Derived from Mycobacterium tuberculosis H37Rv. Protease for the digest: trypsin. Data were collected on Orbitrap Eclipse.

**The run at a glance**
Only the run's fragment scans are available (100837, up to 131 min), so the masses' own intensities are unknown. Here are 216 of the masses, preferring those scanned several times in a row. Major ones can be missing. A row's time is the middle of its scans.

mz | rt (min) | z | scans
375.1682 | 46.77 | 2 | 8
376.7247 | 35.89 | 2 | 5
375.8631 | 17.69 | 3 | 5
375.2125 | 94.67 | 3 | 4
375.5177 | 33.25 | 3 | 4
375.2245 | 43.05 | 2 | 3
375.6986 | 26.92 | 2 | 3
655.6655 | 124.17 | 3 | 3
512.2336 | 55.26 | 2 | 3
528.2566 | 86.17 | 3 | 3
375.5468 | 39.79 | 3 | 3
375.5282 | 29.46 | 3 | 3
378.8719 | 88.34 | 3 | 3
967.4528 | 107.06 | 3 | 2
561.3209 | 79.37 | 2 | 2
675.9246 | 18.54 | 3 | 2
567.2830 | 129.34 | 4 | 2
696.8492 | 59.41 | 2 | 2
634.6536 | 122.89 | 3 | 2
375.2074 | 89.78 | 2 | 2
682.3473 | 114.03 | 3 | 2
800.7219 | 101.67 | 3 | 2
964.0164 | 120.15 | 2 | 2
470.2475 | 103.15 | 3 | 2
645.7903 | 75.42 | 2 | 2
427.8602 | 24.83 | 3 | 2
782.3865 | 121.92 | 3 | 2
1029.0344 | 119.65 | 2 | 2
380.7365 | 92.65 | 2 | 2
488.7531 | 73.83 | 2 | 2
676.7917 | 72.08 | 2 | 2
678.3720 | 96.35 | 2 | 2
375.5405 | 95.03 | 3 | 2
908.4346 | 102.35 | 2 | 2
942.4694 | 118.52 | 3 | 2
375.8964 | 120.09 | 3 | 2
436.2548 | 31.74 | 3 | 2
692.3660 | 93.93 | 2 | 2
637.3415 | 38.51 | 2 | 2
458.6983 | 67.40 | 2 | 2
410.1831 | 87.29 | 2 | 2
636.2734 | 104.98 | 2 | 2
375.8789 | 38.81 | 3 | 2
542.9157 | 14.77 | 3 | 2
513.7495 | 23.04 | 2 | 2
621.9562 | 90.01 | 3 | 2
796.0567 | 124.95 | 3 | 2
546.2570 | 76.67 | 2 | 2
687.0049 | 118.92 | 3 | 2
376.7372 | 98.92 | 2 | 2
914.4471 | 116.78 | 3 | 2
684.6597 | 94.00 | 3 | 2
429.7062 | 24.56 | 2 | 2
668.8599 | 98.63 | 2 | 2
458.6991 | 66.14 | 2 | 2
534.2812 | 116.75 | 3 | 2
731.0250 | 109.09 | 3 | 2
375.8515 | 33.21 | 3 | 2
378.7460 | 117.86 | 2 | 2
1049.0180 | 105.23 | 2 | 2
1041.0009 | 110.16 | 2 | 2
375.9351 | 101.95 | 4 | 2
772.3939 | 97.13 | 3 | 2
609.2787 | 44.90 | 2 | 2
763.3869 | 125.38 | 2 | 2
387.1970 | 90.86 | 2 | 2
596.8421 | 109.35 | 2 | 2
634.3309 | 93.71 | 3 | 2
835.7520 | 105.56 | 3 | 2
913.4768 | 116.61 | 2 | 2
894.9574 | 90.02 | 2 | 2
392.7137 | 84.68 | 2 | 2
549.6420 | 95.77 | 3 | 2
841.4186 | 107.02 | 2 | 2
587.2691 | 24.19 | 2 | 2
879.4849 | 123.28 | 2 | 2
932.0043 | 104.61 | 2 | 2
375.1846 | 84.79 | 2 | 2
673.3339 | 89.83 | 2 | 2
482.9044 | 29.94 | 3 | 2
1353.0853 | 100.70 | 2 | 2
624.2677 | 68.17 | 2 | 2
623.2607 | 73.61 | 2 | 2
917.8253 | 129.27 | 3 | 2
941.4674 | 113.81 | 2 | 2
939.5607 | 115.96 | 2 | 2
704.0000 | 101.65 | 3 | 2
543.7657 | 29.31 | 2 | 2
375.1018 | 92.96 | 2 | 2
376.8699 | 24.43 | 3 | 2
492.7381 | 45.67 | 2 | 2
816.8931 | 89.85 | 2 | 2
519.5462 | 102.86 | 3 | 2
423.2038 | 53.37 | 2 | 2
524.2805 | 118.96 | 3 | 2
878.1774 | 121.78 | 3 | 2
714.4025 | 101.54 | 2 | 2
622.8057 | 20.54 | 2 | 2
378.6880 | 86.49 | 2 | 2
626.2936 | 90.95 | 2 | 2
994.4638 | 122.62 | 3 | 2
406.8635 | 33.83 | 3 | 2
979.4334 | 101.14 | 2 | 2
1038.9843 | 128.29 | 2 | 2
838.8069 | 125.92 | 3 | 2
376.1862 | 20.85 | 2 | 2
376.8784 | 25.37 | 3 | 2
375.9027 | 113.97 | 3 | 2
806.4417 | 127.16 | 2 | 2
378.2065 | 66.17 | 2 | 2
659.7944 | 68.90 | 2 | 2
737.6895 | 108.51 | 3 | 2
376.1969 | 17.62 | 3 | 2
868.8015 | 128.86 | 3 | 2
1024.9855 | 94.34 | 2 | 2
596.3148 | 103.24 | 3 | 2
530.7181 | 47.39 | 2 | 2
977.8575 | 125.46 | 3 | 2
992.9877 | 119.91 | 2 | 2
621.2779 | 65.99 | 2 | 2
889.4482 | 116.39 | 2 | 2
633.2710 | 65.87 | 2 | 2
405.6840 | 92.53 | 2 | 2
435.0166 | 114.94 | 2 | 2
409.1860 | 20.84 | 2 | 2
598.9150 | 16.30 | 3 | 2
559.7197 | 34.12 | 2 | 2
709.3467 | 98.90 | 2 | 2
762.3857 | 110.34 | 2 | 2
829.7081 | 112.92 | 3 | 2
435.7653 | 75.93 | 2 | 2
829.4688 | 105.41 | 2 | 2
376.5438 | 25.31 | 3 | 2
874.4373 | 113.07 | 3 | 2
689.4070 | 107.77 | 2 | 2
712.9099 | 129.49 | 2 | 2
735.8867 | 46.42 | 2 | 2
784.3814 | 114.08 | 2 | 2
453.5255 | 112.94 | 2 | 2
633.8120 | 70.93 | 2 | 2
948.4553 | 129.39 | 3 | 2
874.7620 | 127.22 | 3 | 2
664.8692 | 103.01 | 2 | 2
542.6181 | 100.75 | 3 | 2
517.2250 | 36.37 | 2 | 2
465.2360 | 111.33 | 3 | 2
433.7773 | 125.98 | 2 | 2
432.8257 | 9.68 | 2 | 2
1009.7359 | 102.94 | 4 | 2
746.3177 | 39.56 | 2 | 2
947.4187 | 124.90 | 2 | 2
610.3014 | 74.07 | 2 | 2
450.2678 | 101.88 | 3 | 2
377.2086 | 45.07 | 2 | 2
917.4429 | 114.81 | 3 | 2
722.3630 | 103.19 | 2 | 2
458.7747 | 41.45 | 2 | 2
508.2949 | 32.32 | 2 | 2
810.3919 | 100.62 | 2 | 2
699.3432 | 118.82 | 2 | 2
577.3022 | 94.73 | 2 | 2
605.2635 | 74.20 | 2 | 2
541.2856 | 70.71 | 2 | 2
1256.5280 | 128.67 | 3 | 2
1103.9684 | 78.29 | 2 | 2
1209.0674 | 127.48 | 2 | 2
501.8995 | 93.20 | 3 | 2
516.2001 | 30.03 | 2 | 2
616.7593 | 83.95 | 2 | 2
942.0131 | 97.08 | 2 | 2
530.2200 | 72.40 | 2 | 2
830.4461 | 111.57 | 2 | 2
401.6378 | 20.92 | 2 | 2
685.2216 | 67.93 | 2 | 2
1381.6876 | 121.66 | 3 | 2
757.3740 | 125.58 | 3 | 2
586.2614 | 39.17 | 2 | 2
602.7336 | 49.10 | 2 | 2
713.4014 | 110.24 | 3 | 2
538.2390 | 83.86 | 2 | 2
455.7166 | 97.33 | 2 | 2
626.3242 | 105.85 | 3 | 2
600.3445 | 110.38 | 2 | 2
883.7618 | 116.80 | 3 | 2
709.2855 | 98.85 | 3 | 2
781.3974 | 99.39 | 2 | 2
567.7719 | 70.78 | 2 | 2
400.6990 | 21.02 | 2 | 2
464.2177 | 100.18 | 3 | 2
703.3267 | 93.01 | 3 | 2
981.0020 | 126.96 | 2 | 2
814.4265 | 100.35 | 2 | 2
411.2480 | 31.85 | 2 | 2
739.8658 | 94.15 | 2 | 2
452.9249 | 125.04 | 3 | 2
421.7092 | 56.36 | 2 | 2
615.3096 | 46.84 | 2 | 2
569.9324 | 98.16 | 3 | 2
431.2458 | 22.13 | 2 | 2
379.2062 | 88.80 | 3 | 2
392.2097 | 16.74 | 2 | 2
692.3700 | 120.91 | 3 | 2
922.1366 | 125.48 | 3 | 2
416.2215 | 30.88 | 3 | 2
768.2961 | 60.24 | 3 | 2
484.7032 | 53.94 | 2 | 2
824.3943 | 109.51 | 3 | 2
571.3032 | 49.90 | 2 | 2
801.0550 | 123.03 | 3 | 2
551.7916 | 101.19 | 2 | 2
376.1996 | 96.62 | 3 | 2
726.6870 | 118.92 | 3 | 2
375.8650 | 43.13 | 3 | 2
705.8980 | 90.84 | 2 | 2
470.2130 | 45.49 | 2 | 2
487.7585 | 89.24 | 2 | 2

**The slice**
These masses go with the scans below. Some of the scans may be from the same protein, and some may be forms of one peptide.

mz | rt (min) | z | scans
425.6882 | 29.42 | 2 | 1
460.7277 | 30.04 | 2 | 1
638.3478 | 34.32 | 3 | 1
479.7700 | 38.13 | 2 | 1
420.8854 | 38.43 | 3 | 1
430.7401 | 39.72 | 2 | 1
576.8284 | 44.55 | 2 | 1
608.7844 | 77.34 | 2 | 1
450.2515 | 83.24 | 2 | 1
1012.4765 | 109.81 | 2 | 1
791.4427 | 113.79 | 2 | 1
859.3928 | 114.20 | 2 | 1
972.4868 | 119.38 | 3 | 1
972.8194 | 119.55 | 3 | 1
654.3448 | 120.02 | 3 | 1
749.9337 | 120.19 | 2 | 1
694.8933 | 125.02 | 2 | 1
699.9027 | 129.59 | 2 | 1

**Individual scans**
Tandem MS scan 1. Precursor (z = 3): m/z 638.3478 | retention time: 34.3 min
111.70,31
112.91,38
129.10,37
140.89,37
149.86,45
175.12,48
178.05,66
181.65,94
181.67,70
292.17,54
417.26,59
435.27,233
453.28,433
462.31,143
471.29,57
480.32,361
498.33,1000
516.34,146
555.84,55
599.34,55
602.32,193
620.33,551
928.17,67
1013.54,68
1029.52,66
Candidate peptides: unidentified

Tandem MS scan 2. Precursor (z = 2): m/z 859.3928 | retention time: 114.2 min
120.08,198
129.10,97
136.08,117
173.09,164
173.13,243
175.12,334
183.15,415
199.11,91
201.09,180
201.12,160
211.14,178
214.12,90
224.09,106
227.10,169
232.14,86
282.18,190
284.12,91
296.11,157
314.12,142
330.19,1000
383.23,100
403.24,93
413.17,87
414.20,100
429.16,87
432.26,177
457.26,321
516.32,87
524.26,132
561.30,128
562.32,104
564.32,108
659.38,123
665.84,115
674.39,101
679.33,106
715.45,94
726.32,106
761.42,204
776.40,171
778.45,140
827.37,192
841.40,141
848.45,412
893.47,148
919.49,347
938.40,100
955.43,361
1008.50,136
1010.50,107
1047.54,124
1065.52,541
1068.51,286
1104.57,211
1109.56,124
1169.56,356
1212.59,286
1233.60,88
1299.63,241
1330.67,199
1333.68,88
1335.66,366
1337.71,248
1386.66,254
Candidate peptides:
- EAMSSFGDDTLFLER: confident, 99%
Protein: Biotin-dependent 3-methylcrotonyl-coenzyme A carboxylase alpha1 subunit (accA1, P9WPQ3)
Explained peaks: 120.08 -> imm(F) | 173.09 -> a2 | 175.12 -> y1 | 201.09 -> b2 | 314.12 -> b3-H2O | 524.26 -> y9-H2O++ | 564.32 -> y4 | 761.42 -> y6-NH3 | 778.45 -> y6 | 893.47 -> y7 | 1008.50 -> y8 | 1065.52 -> y9 | 1212.59 -> y10 | 1299.63 -> y11 | 1386.66 -> y12
Another precursor seems to contribute: AAAAELADWMQSPEGQASSLESIGR (3+, m/z 859.07): 214.12 -> b3 | 232.14 -> y2 | 414.20 -> b5 | 432.26 -> y4 | 561.30 -> y5 | 848.45 -> y8 | 919.49 -> y9 | 1047.54 -> y10 | 1104.57 -> y11 | 1233.60 -> y12 | 1330.67 -> y13

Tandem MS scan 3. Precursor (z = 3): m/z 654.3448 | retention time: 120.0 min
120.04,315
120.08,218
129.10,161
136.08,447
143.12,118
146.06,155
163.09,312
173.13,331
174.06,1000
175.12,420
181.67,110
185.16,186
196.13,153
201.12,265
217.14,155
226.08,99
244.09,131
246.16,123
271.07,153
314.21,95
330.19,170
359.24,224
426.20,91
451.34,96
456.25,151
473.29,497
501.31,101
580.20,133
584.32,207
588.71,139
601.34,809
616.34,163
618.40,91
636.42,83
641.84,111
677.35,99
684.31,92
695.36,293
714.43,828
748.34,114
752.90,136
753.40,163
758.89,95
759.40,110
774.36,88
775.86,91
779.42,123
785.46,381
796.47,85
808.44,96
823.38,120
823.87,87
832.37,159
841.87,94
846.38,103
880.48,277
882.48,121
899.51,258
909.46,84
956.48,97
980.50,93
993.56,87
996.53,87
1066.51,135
Candidate peptides:
- SLMIYAGSNEVQVTHIAK: fairly confident, 90%
Protein: Probable acyl-CoA dehydrogenase FadE21 (fadE21, I6XFA9)
Explained peaks: 129.10 -> y1-H2O | 136.08 -> imm(Y) | 173.13 -> a2 | 201.12 -> b2 | 314.21 -> y3-NH3 | 641.84 -> y12++ | 677.35 -> y13++ | 758.89 -> y14++ | 759.40 -> y14++ isotope | 796.47 -> y7 | 1066.51 -> b10

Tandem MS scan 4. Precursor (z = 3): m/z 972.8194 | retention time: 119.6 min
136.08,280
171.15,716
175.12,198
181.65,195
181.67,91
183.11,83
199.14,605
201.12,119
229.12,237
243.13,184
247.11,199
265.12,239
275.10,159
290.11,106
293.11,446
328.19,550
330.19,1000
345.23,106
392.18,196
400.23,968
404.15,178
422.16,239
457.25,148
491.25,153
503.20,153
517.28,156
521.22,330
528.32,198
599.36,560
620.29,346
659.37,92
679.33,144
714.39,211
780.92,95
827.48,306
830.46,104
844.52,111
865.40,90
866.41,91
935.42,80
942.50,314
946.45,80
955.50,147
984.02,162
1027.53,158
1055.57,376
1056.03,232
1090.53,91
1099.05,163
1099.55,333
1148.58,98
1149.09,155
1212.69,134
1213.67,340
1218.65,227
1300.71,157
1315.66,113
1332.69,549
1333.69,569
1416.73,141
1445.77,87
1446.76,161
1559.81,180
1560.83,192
Candidate peptides:
- VVEYEVSGSGSYVNINYLDLDAKPQR via the M+1 peak: tentative, 45%
- VVEYEVSGSGSYVN(deam)INYLDLDAKPQR: doubtful, 25%
- VVEYEVSGSGSYVNIN(deam)YLDLDAKPQR: doubtful, 10%
Protein: Siderophore export accessory protein MmpS5 (mmpS5, P9WJS7), if the peptide is right
Explained peaks, assuming the first: 136.08 -> imm(Y) | 171.15 -> a2 | 175.12 -> y1 | 199.14 -> b2 | 201.12 -> int. VE-CO | 229.12 -> int. VE | 265.12 -> int. EY-CO | 275.10 -> int. EY-H2O | 293.11 -> int. EY | 328.19 -> b3 | 392.18 -> int. VEY | 400.23 -> y3 | 404.15 -> int. EYE-H2O | 422.16 -> int. EYE | 491.25 -> b4 | 521.22 -> int. VEYE | 528.32 -> y4 | 599.36 -> y5 | 620.29 -> b5 | 714.39 -> y6 | 827.48 -> y7 | 942.50 -> y8 | 1090.53 -> y20-NH3++ | 1099.05 -> y20++ | 1099.55 -> y20++ isotope | 1148.58 -> y21++ | 1149.09 -> y21++ isotope | 1218.65 -> y10 | 1315.66 -> y11-NH3 | 1332.69 -> y11 | 1333.69 -> y11 isotope | 1445.77 -> y12 | 1446.76 -> y12 isotope | 1559.81 -> y13

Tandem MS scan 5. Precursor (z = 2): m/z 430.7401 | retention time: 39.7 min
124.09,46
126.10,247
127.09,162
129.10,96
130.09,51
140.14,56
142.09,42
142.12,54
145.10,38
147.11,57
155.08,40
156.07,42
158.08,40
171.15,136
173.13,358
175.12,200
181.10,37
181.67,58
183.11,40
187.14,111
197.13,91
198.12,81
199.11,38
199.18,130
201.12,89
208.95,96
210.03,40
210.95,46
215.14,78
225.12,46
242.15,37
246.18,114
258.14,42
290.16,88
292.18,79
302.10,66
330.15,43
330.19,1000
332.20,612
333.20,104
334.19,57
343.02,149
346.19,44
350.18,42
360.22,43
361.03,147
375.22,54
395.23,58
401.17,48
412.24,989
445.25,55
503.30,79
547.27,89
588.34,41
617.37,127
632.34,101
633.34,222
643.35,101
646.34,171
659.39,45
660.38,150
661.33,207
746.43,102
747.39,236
Candidate peptides:
- ITVDGEVK: fairly confident, 90%
Protein: Siderophore export accessory protein MmpS5 (mmpS5, P9WJS7)
Explained peaks: 129.10 -> y1-H2O | 130.09 -> y1-NH3 | 147.11 -> y1 | 187.14 -> a2 | 197.13 -> b2-H2O | 215.14 -> b2 | 246.18 -> y2 | 547.27 -> y5 | 646.34 -> y6 | 747.39 -> y7

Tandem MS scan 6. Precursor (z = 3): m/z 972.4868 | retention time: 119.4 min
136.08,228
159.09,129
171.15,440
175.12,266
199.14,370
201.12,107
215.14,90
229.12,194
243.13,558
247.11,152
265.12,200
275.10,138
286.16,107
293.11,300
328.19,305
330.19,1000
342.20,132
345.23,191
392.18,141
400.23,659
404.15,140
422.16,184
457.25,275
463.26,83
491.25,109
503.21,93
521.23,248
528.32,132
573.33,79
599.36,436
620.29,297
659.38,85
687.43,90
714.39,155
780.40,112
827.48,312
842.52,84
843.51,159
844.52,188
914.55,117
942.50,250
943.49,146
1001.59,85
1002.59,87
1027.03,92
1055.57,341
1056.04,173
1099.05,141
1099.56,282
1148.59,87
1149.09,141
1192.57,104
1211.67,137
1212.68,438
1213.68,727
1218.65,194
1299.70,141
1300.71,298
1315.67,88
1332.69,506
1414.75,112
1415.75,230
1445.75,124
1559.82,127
Candidate peptides:
- VVEYEVSGSGSYVNINYLDLDAKPQR: confident, 99%
Protein: Siderophore export accessory protein MmpS5 (mmpS5, P9WJS7)
Explained peaks: 136.08 -> imm(Y) | 171.15 -> a2 | 175.12 -> y1 | 199.14 -> b2 | 201.12 -> int. VE-CO | 229.12 -> int. VE | 265.12 -> int. EY-CO | 275.10 -> int. EY-H2O | 293.11 -> int. EY | 328.19 -> b3 | 392.18 -> int. VEY | 400.23 -> y3 | 404.15 -> int. EYE-H2O | 422.16 -> int. EYE | 463.26 -> a4 | 491.25 -> b4 | 521.23 -> int. VEYE | 528.32 -> y4 | 599.36 -> y5 | 620.29 -> b5 | 714.39 -> y6 | 827.48 -> y7 | 942.50 -> y8 | 1027.03 -> y18++ | 1099.05 -> y20++ | 1099.56 -> y20++ isotope | 1148.59 -> y21++ | 1149.09 -> y21++ isotope | 1218.65 -> y10 | 1315.67 -> y11-NH3 | 1332.69 -> y11 | 1559.82 -> y13
Another precursor seems to contribute: LEVWDSPNSAGVIIDAVR (2+, m/z 971.01): 243.13 -> b2 | 342.20 -> b3 | 345.23 -> y3 | 573.33 -> y5 | 1211.67 -> y12

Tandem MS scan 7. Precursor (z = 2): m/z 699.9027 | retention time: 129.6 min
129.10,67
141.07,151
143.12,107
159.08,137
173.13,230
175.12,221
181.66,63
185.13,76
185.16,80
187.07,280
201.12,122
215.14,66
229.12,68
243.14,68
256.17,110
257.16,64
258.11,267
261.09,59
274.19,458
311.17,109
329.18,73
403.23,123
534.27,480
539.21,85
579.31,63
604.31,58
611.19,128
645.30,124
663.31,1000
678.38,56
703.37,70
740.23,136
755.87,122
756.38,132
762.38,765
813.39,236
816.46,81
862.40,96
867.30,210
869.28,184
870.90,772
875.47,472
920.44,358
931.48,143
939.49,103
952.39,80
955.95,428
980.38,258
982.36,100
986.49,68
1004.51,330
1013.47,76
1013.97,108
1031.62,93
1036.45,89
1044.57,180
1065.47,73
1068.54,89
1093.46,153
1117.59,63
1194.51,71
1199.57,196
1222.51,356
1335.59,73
Candidate peptides:
- LAAVLDLVENSVR: fairly confident, 90%
Protein: HTH-type transcriptional repressor Rv1474c (Rv1474c, O53165)
Explained peaks: 175.12 -> y1 | 185.13 -> b2 | 256.17 -> b3 | 257.16 -> y2-NH3 | 274.19 -> y2 | 604.31 -> y5 | 703.37 -> y6 | 816.46 -> y7 | 931.48 -> y8 | 1044.57 -> y9
Another precursor seems to contribute: TVMENFVAFVDK (2+, m/z 700.35): 201.12 -> b2 | 579.31 -> y5 | 678.38 -> y6 | 939.49 -> y8 | 1068.54 -> y9 | 1199.57 -> y10

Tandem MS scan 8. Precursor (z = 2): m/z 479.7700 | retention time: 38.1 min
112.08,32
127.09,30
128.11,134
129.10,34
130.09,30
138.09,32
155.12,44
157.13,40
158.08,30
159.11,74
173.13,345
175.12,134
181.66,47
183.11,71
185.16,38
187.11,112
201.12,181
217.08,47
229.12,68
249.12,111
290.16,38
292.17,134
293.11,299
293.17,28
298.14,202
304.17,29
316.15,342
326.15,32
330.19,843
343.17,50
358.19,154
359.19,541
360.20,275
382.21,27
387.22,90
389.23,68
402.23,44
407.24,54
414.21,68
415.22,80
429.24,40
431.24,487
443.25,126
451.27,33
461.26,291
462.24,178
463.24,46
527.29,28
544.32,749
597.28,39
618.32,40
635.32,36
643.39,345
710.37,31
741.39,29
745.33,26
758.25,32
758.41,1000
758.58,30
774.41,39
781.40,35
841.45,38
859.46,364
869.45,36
Candidate peptides:
- VTDVIAGQR: confident, 99%
Protein: Probable copper-exporting P-type ATPase V (ctpV, P9WPS3)
Explained peaks: 173.13 -> a2 | 175.12 -> y1 | 183.11 -> b2-H2O | 201.12 -> b2 | 217.08 -> int. TD | 298.14 -> b3-H2O | 316.15 -> b3 | 343.17 -> y3-NH3 | 360.20 -> y3 | 387.22 -> a4 | 414.21 -> y4-NH3 | 415.22 -> b4 | 429.24 -> int. TDVI | 431.24 -> y4 | 527.29 -> y5-NH3 | 544.32 -> y5 | 643.39 -> y6 | 741.39 -> y7-NH3 | 758.41 -> y7 | 841.45 -> y8-H2O | 859.46 -> y8

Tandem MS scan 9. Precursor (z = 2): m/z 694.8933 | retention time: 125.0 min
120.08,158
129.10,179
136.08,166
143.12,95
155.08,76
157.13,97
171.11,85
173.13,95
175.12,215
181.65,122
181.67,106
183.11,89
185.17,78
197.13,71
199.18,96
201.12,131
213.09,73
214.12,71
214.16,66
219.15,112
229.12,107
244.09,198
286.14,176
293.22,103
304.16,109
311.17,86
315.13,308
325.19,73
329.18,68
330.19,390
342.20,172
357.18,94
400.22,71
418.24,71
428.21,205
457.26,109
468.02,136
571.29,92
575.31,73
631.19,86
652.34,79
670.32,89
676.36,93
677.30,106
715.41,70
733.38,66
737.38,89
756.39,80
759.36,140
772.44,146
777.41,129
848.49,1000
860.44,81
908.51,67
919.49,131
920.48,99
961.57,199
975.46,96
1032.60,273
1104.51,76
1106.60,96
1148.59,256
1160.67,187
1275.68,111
Candidate peptides:
- IDGAALPW(kyn)SLTLK: leaning, 80%
Protein: Siderophore export accessory protein MmpS5 (mmpS5, P9WJS7), if the peptide is right
Explained peaks: 129.10 -> y1-H2O | 201.12 -> a2 | 229.12 -> b2 | 244.09 -> int. DGA | 286.14 -> b3 | 315.13 -> int. DGAA | 329.18 -> a4 | 357.18 -> b4 | 400.22 -> a5 | 428.21 -> b5 | 848.49 -> y7 | 961.57 -> y8 | 1032.60 -> y9 | 1160.67 -> y11 | 1275.68 -> y12

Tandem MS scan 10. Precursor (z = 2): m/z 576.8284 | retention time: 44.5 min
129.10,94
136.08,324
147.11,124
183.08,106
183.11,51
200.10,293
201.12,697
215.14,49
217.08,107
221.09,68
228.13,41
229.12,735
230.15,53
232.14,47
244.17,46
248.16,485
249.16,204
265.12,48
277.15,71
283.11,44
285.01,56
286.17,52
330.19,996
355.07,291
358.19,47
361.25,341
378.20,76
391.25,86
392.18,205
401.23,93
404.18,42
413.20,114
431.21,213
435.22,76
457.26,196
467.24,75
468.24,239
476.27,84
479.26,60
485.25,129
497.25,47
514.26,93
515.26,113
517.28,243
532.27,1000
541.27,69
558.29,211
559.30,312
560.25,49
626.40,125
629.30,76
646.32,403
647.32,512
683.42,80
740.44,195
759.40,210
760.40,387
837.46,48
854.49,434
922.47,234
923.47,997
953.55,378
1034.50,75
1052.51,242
Candidate peptides:
- AQVNGGPVVVGR: fairly confident, 90%
Protein: Probable copper-exporting P-type ATPase V (ctpV, P9WPS3)
Explained peaks: 183.08 -> b2-NH3 | 200.10 -> b2 | 232.14 -> y2 | 626.40 -> y6 | 683.42 -> y7 | 740.44 -> y8 | 837.46 -> y9-NH3 | 854.49 -> y9 | 953.55 -> y10
Another precursor seems to contribute: VEYLNPGGSSK (2+, m/z 575.79): 147.11 -> y1 | 229.12 -> b2 | 378.20 -> y4 | 392.18 -> b3 | 435.22 -> y5 | 532.27 -> y6 | 646.32 -> y7 | 759.40 -> y8 | 922.47 -> y9

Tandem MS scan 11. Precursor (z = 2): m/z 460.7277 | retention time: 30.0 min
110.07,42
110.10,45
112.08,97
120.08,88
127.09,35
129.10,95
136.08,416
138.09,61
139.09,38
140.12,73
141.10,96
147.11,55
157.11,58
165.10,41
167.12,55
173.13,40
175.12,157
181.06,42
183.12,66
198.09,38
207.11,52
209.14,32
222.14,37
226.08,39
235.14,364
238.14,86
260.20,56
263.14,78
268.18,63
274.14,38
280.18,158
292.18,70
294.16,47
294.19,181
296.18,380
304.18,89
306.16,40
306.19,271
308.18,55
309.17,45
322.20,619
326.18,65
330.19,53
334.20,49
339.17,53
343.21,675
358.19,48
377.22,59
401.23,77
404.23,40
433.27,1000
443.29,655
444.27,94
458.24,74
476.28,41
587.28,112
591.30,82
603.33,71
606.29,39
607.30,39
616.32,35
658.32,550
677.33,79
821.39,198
Candidate peptides:
- VYAEDPAR: confident, 99%
Protein: Biotin-dependent 3-methylcrotonyl-coenzyme A carboxylase alpha1 subunit (accA1, P9WPQ3)
Explained peaks: 136.08 -> imm(Y) | 157.11 -> y1-H2O | 175.12 -> y1 | 235.14 -> a2 | 263.14 -> b2 | 326.18 -> y3-NH3 | 343.21 -> y3 | 458.24 -> y4 | 587.28 -> y5 | 658.32 -> y6 | 821.39 -> y7

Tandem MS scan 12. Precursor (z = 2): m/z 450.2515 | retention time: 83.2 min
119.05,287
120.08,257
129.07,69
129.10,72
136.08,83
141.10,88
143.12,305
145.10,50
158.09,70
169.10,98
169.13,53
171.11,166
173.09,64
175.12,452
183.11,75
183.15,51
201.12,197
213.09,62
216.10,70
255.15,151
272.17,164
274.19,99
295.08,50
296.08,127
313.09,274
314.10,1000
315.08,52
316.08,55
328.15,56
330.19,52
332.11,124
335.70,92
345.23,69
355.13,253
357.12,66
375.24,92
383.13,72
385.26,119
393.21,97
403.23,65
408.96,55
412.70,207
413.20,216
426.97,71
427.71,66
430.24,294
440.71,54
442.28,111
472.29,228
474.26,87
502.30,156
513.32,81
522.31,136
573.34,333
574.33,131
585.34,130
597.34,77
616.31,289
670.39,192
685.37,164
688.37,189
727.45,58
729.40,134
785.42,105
Candidate peptides:
- GLLGEPASR: confident, 98%
Protein: Probable acyl-CoA dehydrogenase FadE21 (fadE21, I6XFA9)
Explained peaks: 143.12 -> a2 | 158.09 -> y1-NH3 | 171.11 -> b2 | 175.12 -> y1 | 430.24 -> y4 | 616.31 -> y6 | 729.40 -> y7

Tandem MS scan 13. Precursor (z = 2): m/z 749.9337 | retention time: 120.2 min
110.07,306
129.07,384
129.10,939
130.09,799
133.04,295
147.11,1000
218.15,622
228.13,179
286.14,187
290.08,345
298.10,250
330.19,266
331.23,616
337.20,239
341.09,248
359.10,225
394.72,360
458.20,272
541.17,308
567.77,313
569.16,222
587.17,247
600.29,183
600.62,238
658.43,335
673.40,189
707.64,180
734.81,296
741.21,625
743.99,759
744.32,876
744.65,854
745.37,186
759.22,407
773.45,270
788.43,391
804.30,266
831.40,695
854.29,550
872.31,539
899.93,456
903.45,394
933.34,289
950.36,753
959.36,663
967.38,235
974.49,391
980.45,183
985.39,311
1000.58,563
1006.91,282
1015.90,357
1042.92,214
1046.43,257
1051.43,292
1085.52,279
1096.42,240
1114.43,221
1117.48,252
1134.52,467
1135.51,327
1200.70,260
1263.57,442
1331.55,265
Candidate peptides:
- VAGATVNLDGLLTVR: fairly confident, 90%
Protein: Probable copper-exporting P-type ATPase V (ctpV, P9WPS3)
Explained peaks: 228.13 -> b3 | 658.43 -> y6 | 773.45 -> y7 | 1000.58 -> y9 | 1200.70 -> y11
Another precursor seems to contribute: EC(cam)C(cam)HGDLLEC(cam)ADDRADLAK (3+, m/z 749.99): 147.11 -> y1 | 218.15 -> y2 | 290.08 -> b2 | 331.23 -> y3 | 587.17 -> b4 | 673.40 -> y6 | 759.22 -> b6 | 788.43 -> y7 | 872.31 -> b7 | 903.45 -> y8 | 974.49 -> y9 | 985.39 -> b8 | 1114.43 -> b9 | 1134.52 -> y10 | 1263.57 -> y11

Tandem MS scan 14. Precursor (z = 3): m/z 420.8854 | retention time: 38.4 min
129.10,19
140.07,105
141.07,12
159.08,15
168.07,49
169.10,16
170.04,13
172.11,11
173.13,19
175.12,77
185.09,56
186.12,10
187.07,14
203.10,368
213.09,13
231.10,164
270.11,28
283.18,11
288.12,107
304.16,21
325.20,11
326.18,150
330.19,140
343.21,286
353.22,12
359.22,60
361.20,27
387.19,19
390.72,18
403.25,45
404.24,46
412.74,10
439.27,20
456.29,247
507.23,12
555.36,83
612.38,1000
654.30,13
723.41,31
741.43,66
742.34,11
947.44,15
Candidate peptides:
- ITVDGEVKDER: fairly confident, 90%
Protein: Siderophore export accessory protein MmpS5 (mmpS5, P9WJS7)
Explained peaks: 175.12 -> y1 | 304.16 -> y2 | 412.74 -> b8-H2O++ | 947.44 -> y8
Another precursor seems to contribute: TEGVIPAR (2+, m/z 421.74): 231.10 -> b2 | 288.12 -> b3 | 343.21 -> y3 | 387.19 -> b4 | 456.29 -> y4 | 555.36 -> y5 | 612.38 -> y6 | 741.43 -> y7

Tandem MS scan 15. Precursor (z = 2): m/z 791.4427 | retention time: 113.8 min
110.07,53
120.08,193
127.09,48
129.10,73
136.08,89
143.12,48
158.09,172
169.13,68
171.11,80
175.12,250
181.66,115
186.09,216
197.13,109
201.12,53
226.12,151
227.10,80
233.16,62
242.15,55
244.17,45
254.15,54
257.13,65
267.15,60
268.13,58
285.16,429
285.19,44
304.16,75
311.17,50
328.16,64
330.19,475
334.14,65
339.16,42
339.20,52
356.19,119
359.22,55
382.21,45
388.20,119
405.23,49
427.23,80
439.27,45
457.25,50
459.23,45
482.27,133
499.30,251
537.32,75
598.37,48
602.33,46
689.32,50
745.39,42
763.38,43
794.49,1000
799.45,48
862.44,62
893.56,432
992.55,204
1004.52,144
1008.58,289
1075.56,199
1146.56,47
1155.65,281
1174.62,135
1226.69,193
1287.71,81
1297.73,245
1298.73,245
Candidate peptides:
- NAVAAFDVPVVPGVAR: confident, 99%
Protein: Biotin-dependent 3-methylcrotonyl-coenzyme A carboxylase alpha1 subunit (accA1, P9WPQ3)
Explained peaks: 120.08 -> imm(F) | 143.12 -> int. AV-CO | 158.09 -> a2 | 169.13 -> int. VP-CO | 171.11 -> int. AV | 175.12 -> y1 | 186.09 -> b2 | 197.13 -> int. VP | 242.15 -> int. AVA | 254.15 -> int. VPG | 267.15 -> b3-H2O | 268.13 -> b3-NH3 | 285.16 -> b3 | 334.14 -> int. AFD | 339.16 -> b4-NH3 | 356.19 -> b4 | 427.23 -> b5 | 459.23 -> int. FDVP | 482.27 -> y5-NH3 | 499.30 -> y5 | 598.37 -> y6 | 689.32 -> b7 | 794.49 -> y8 | 893.56 -> y9 | 1008.58 -> y10 | 1155.65 -> y11 | 1226.69 -> y12 | 1297.73 -> y13 | 1298.73 -> y13 isotope
Another precursor seems to contribute: APQIVAGALVAEASMR (2+, m/z 792.43): 763.38 -> y7 | 1004.52 -> y10 | 1075.56 -> y11 | 1174.62 -> y12 | 1287.71 -> y13

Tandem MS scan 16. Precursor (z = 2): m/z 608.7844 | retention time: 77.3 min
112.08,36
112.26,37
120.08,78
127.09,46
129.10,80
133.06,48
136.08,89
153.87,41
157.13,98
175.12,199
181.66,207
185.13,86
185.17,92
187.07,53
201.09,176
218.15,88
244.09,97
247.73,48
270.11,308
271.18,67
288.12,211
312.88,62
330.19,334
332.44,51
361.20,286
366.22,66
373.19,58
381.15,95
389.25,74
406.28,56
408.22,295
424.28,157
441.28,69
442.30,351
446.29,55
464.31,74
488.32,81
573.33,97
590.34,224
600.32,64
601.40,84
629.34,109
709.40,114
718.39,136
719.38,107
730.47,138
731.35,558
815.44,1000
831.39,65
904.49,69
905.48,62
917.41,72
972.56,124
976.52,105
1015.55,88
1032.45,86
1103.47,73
Candidate peptides:
- LADGEPASDWR: confident, 99%
Protein: Probable acyl-CoA dehydrogenase FadE21 (fadE21, I6XFA9)
Explained peaks: 157.13 -> a2 | 175.12 -> y1 | 185.13 -> b2 | 361.20 -> y2 | 731.35 -> y6 | 917.41 -> y8 | 1032.45 -> y9 | 1103.47 -> y10

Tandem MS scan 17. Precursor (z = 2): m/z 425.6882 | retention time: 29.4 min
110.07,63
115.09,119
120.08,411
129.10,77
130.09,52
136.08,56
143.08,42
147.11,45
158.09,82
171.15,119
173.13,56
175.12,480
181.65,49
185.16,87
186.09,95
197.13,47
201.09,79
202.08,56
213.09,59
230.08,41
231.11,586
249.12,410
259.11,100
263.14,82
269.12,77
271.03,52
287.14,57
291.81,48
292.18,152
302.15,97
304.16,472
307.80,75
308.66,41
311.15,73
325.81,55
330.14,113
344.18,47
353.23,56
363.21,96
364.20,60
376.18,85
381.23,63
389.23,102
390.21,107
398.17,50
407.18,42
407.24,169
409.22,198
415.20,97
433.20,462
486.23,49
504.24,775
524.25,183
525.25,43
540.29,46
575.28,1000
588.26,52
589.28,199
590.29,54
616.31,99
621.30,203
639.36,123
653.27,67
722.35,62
Candidate peptides:
- NDPDFSR: fairly confident, 95%
Protein: HTH-type transcriptional repressor Rv1474c (Rv1474c, O53165)
Explained peaks: 120.08 -> imm(F) | 158.09 -> y1-NH3 | 175.12 -> y1 | 202.08 -> a2 | 230.08 -> b2 | 302.15 -> y5-H2O++ | 311.15 -> y5++ | 409.22 -> y3 | 524.25 -> y4 | 621.30 -> y5
Another precursor seems to contribute: EFAAEER (2+, m/z 426.20): 304.16 -> y2 | 433.20 -> y3 | 504.24 -> y4 | 575.28 -> y5 | 722.35 -> y6

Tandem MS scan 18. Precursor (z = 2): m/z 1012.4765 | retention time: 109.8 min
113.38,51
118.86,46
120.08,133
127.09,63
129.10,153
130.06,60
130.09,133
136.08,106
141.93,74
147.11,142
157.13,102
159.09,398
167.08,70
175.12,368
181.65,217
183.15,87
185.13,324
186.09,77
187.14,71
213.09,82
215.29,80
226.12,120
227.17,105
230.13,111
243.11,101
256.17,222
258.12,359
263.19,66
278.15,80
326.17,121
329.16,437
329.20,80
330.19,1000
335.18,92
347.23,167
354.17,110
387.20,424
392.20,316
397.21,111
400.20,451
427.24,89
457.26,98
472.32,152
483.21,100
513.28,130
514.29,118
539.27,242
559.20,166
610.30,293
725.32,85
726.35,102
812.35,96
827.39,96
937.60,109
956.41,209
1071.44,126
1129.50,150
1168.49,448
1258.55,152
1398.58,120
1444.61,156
Candidate peptides:
- IAAWAITEPDSGSDAFGGMK: confident, 99%
Protein: Probable acyl-CoA dehydrogenase FadE21 (fadE21, I6XFA9)
Explained peaks: 120.08 -> imm(F) | 129.10 -> y1-H2O | 130.09 -> y1-NH3 | 147.11 -> y1 | 157.13 -> a2 | 159.09 -> imm(W) | 185.13 -> b2 | 256.17 -> b3 | 278.15 -> y2 | 329.16 -> int. AAW | 335.18 -> y3 | 392.20 -> y4 | 400.20 -> int. AAWA | 513.28 -> b5 | 539.27 -> y5 | 559.20 -> int. PDSGSD | 610.30 -> y6 | 725.32 -> y7 | 812.35 -> y8 | 956.41 -> y10 | 1071.44 -> y11 | 1168.49 -> y12 | 1398.58 -> y14

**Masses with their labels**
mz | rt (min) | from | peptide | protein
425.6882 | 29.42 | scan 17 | NDPDFSR | Rv1474c
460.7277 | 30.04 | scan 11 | VYAEDPAR | accA1
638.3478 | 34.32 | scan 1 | unknown | -
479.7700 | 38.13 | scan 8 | VTDVIAGQR | ctpV
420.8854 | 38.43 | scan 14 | ITVDGEVKDER | mmpS5
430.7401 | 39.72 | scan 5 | ITVDGEVK | mmpS5
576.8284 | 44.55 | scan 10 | AQVNGGPVVVGR | ctpV
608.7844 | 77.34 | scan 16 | LADGEPASDWR | fadE21
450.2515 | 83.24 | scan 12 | GLLGEPASR | fadE21
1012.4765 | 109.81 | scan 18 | IAAWAITEPDSGSDAFGGMK | fadE21
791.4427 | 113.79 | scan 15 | NAVAAFDVPVVPGVAR | accA1
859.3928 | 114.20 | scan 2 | EAMSSFGDDTLFLER | accA1
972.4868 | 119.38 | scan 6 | VVEYEVSGSGSYVNINYLDLDAKPQR | mmpS5
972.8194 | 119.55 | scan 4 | VVEYEVSGSGSYVNINYLDLDAKPQR via the M+1 peak (only a guess) | mmpS5, if the peptide is right
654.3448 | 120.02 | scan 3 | SLMIYAGSNEVQVTHIAK | fadE21
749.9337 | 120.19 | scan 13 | VAGATVNLDGLLTVR | ctpV
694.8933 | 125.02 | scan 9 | IDGAALPW(kyn)SLTLK (uncertain) | mmpS5, if the peptide is right
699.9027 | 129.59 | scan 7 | LAAVLDLVENSVR | Rv1474c

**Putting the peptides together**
- Scans 2, 11 and 15: 3 peptides of Biotin-dependent 3-methylcrotonyl-coenzyme A carboxylase alpha1 subunit (accA1, P9WPQ3). These scans cover residues 121-136, 187-201 and 341-348 of its 654 residues.
- Scans 3, 12, 16 and 18: 4 peptides of Probable acyl-CoA dehydrogenase FadE21 (fadE21, I6XFA9). These scans cover residues 138-157, 191-201 and 383-409 of its 410 residues.
- Scans 5, 6 and 14: 3 peptides of Siderophore export accessory protein MmpS5 (mmpS5, P9WJS7). These scans cover residues 55-80 and 116-126 of its 142 residues. Scans 4 and 9 may belong here too.
- Scans 7 and 17: 2 peptides of HTH-type transcriptional repressor Rv1474c (Rv1474c, O53165). These scans cover residues 108-114 and 173-185 of its 187 residues.
- Scans 8, 10 and 13: 3 peptides of Probable copper-exporting P-type ATPase V (ctpV, P9WPS3). These scans cover residues 327-341, 472-480 and 532-543 of its 770 residues.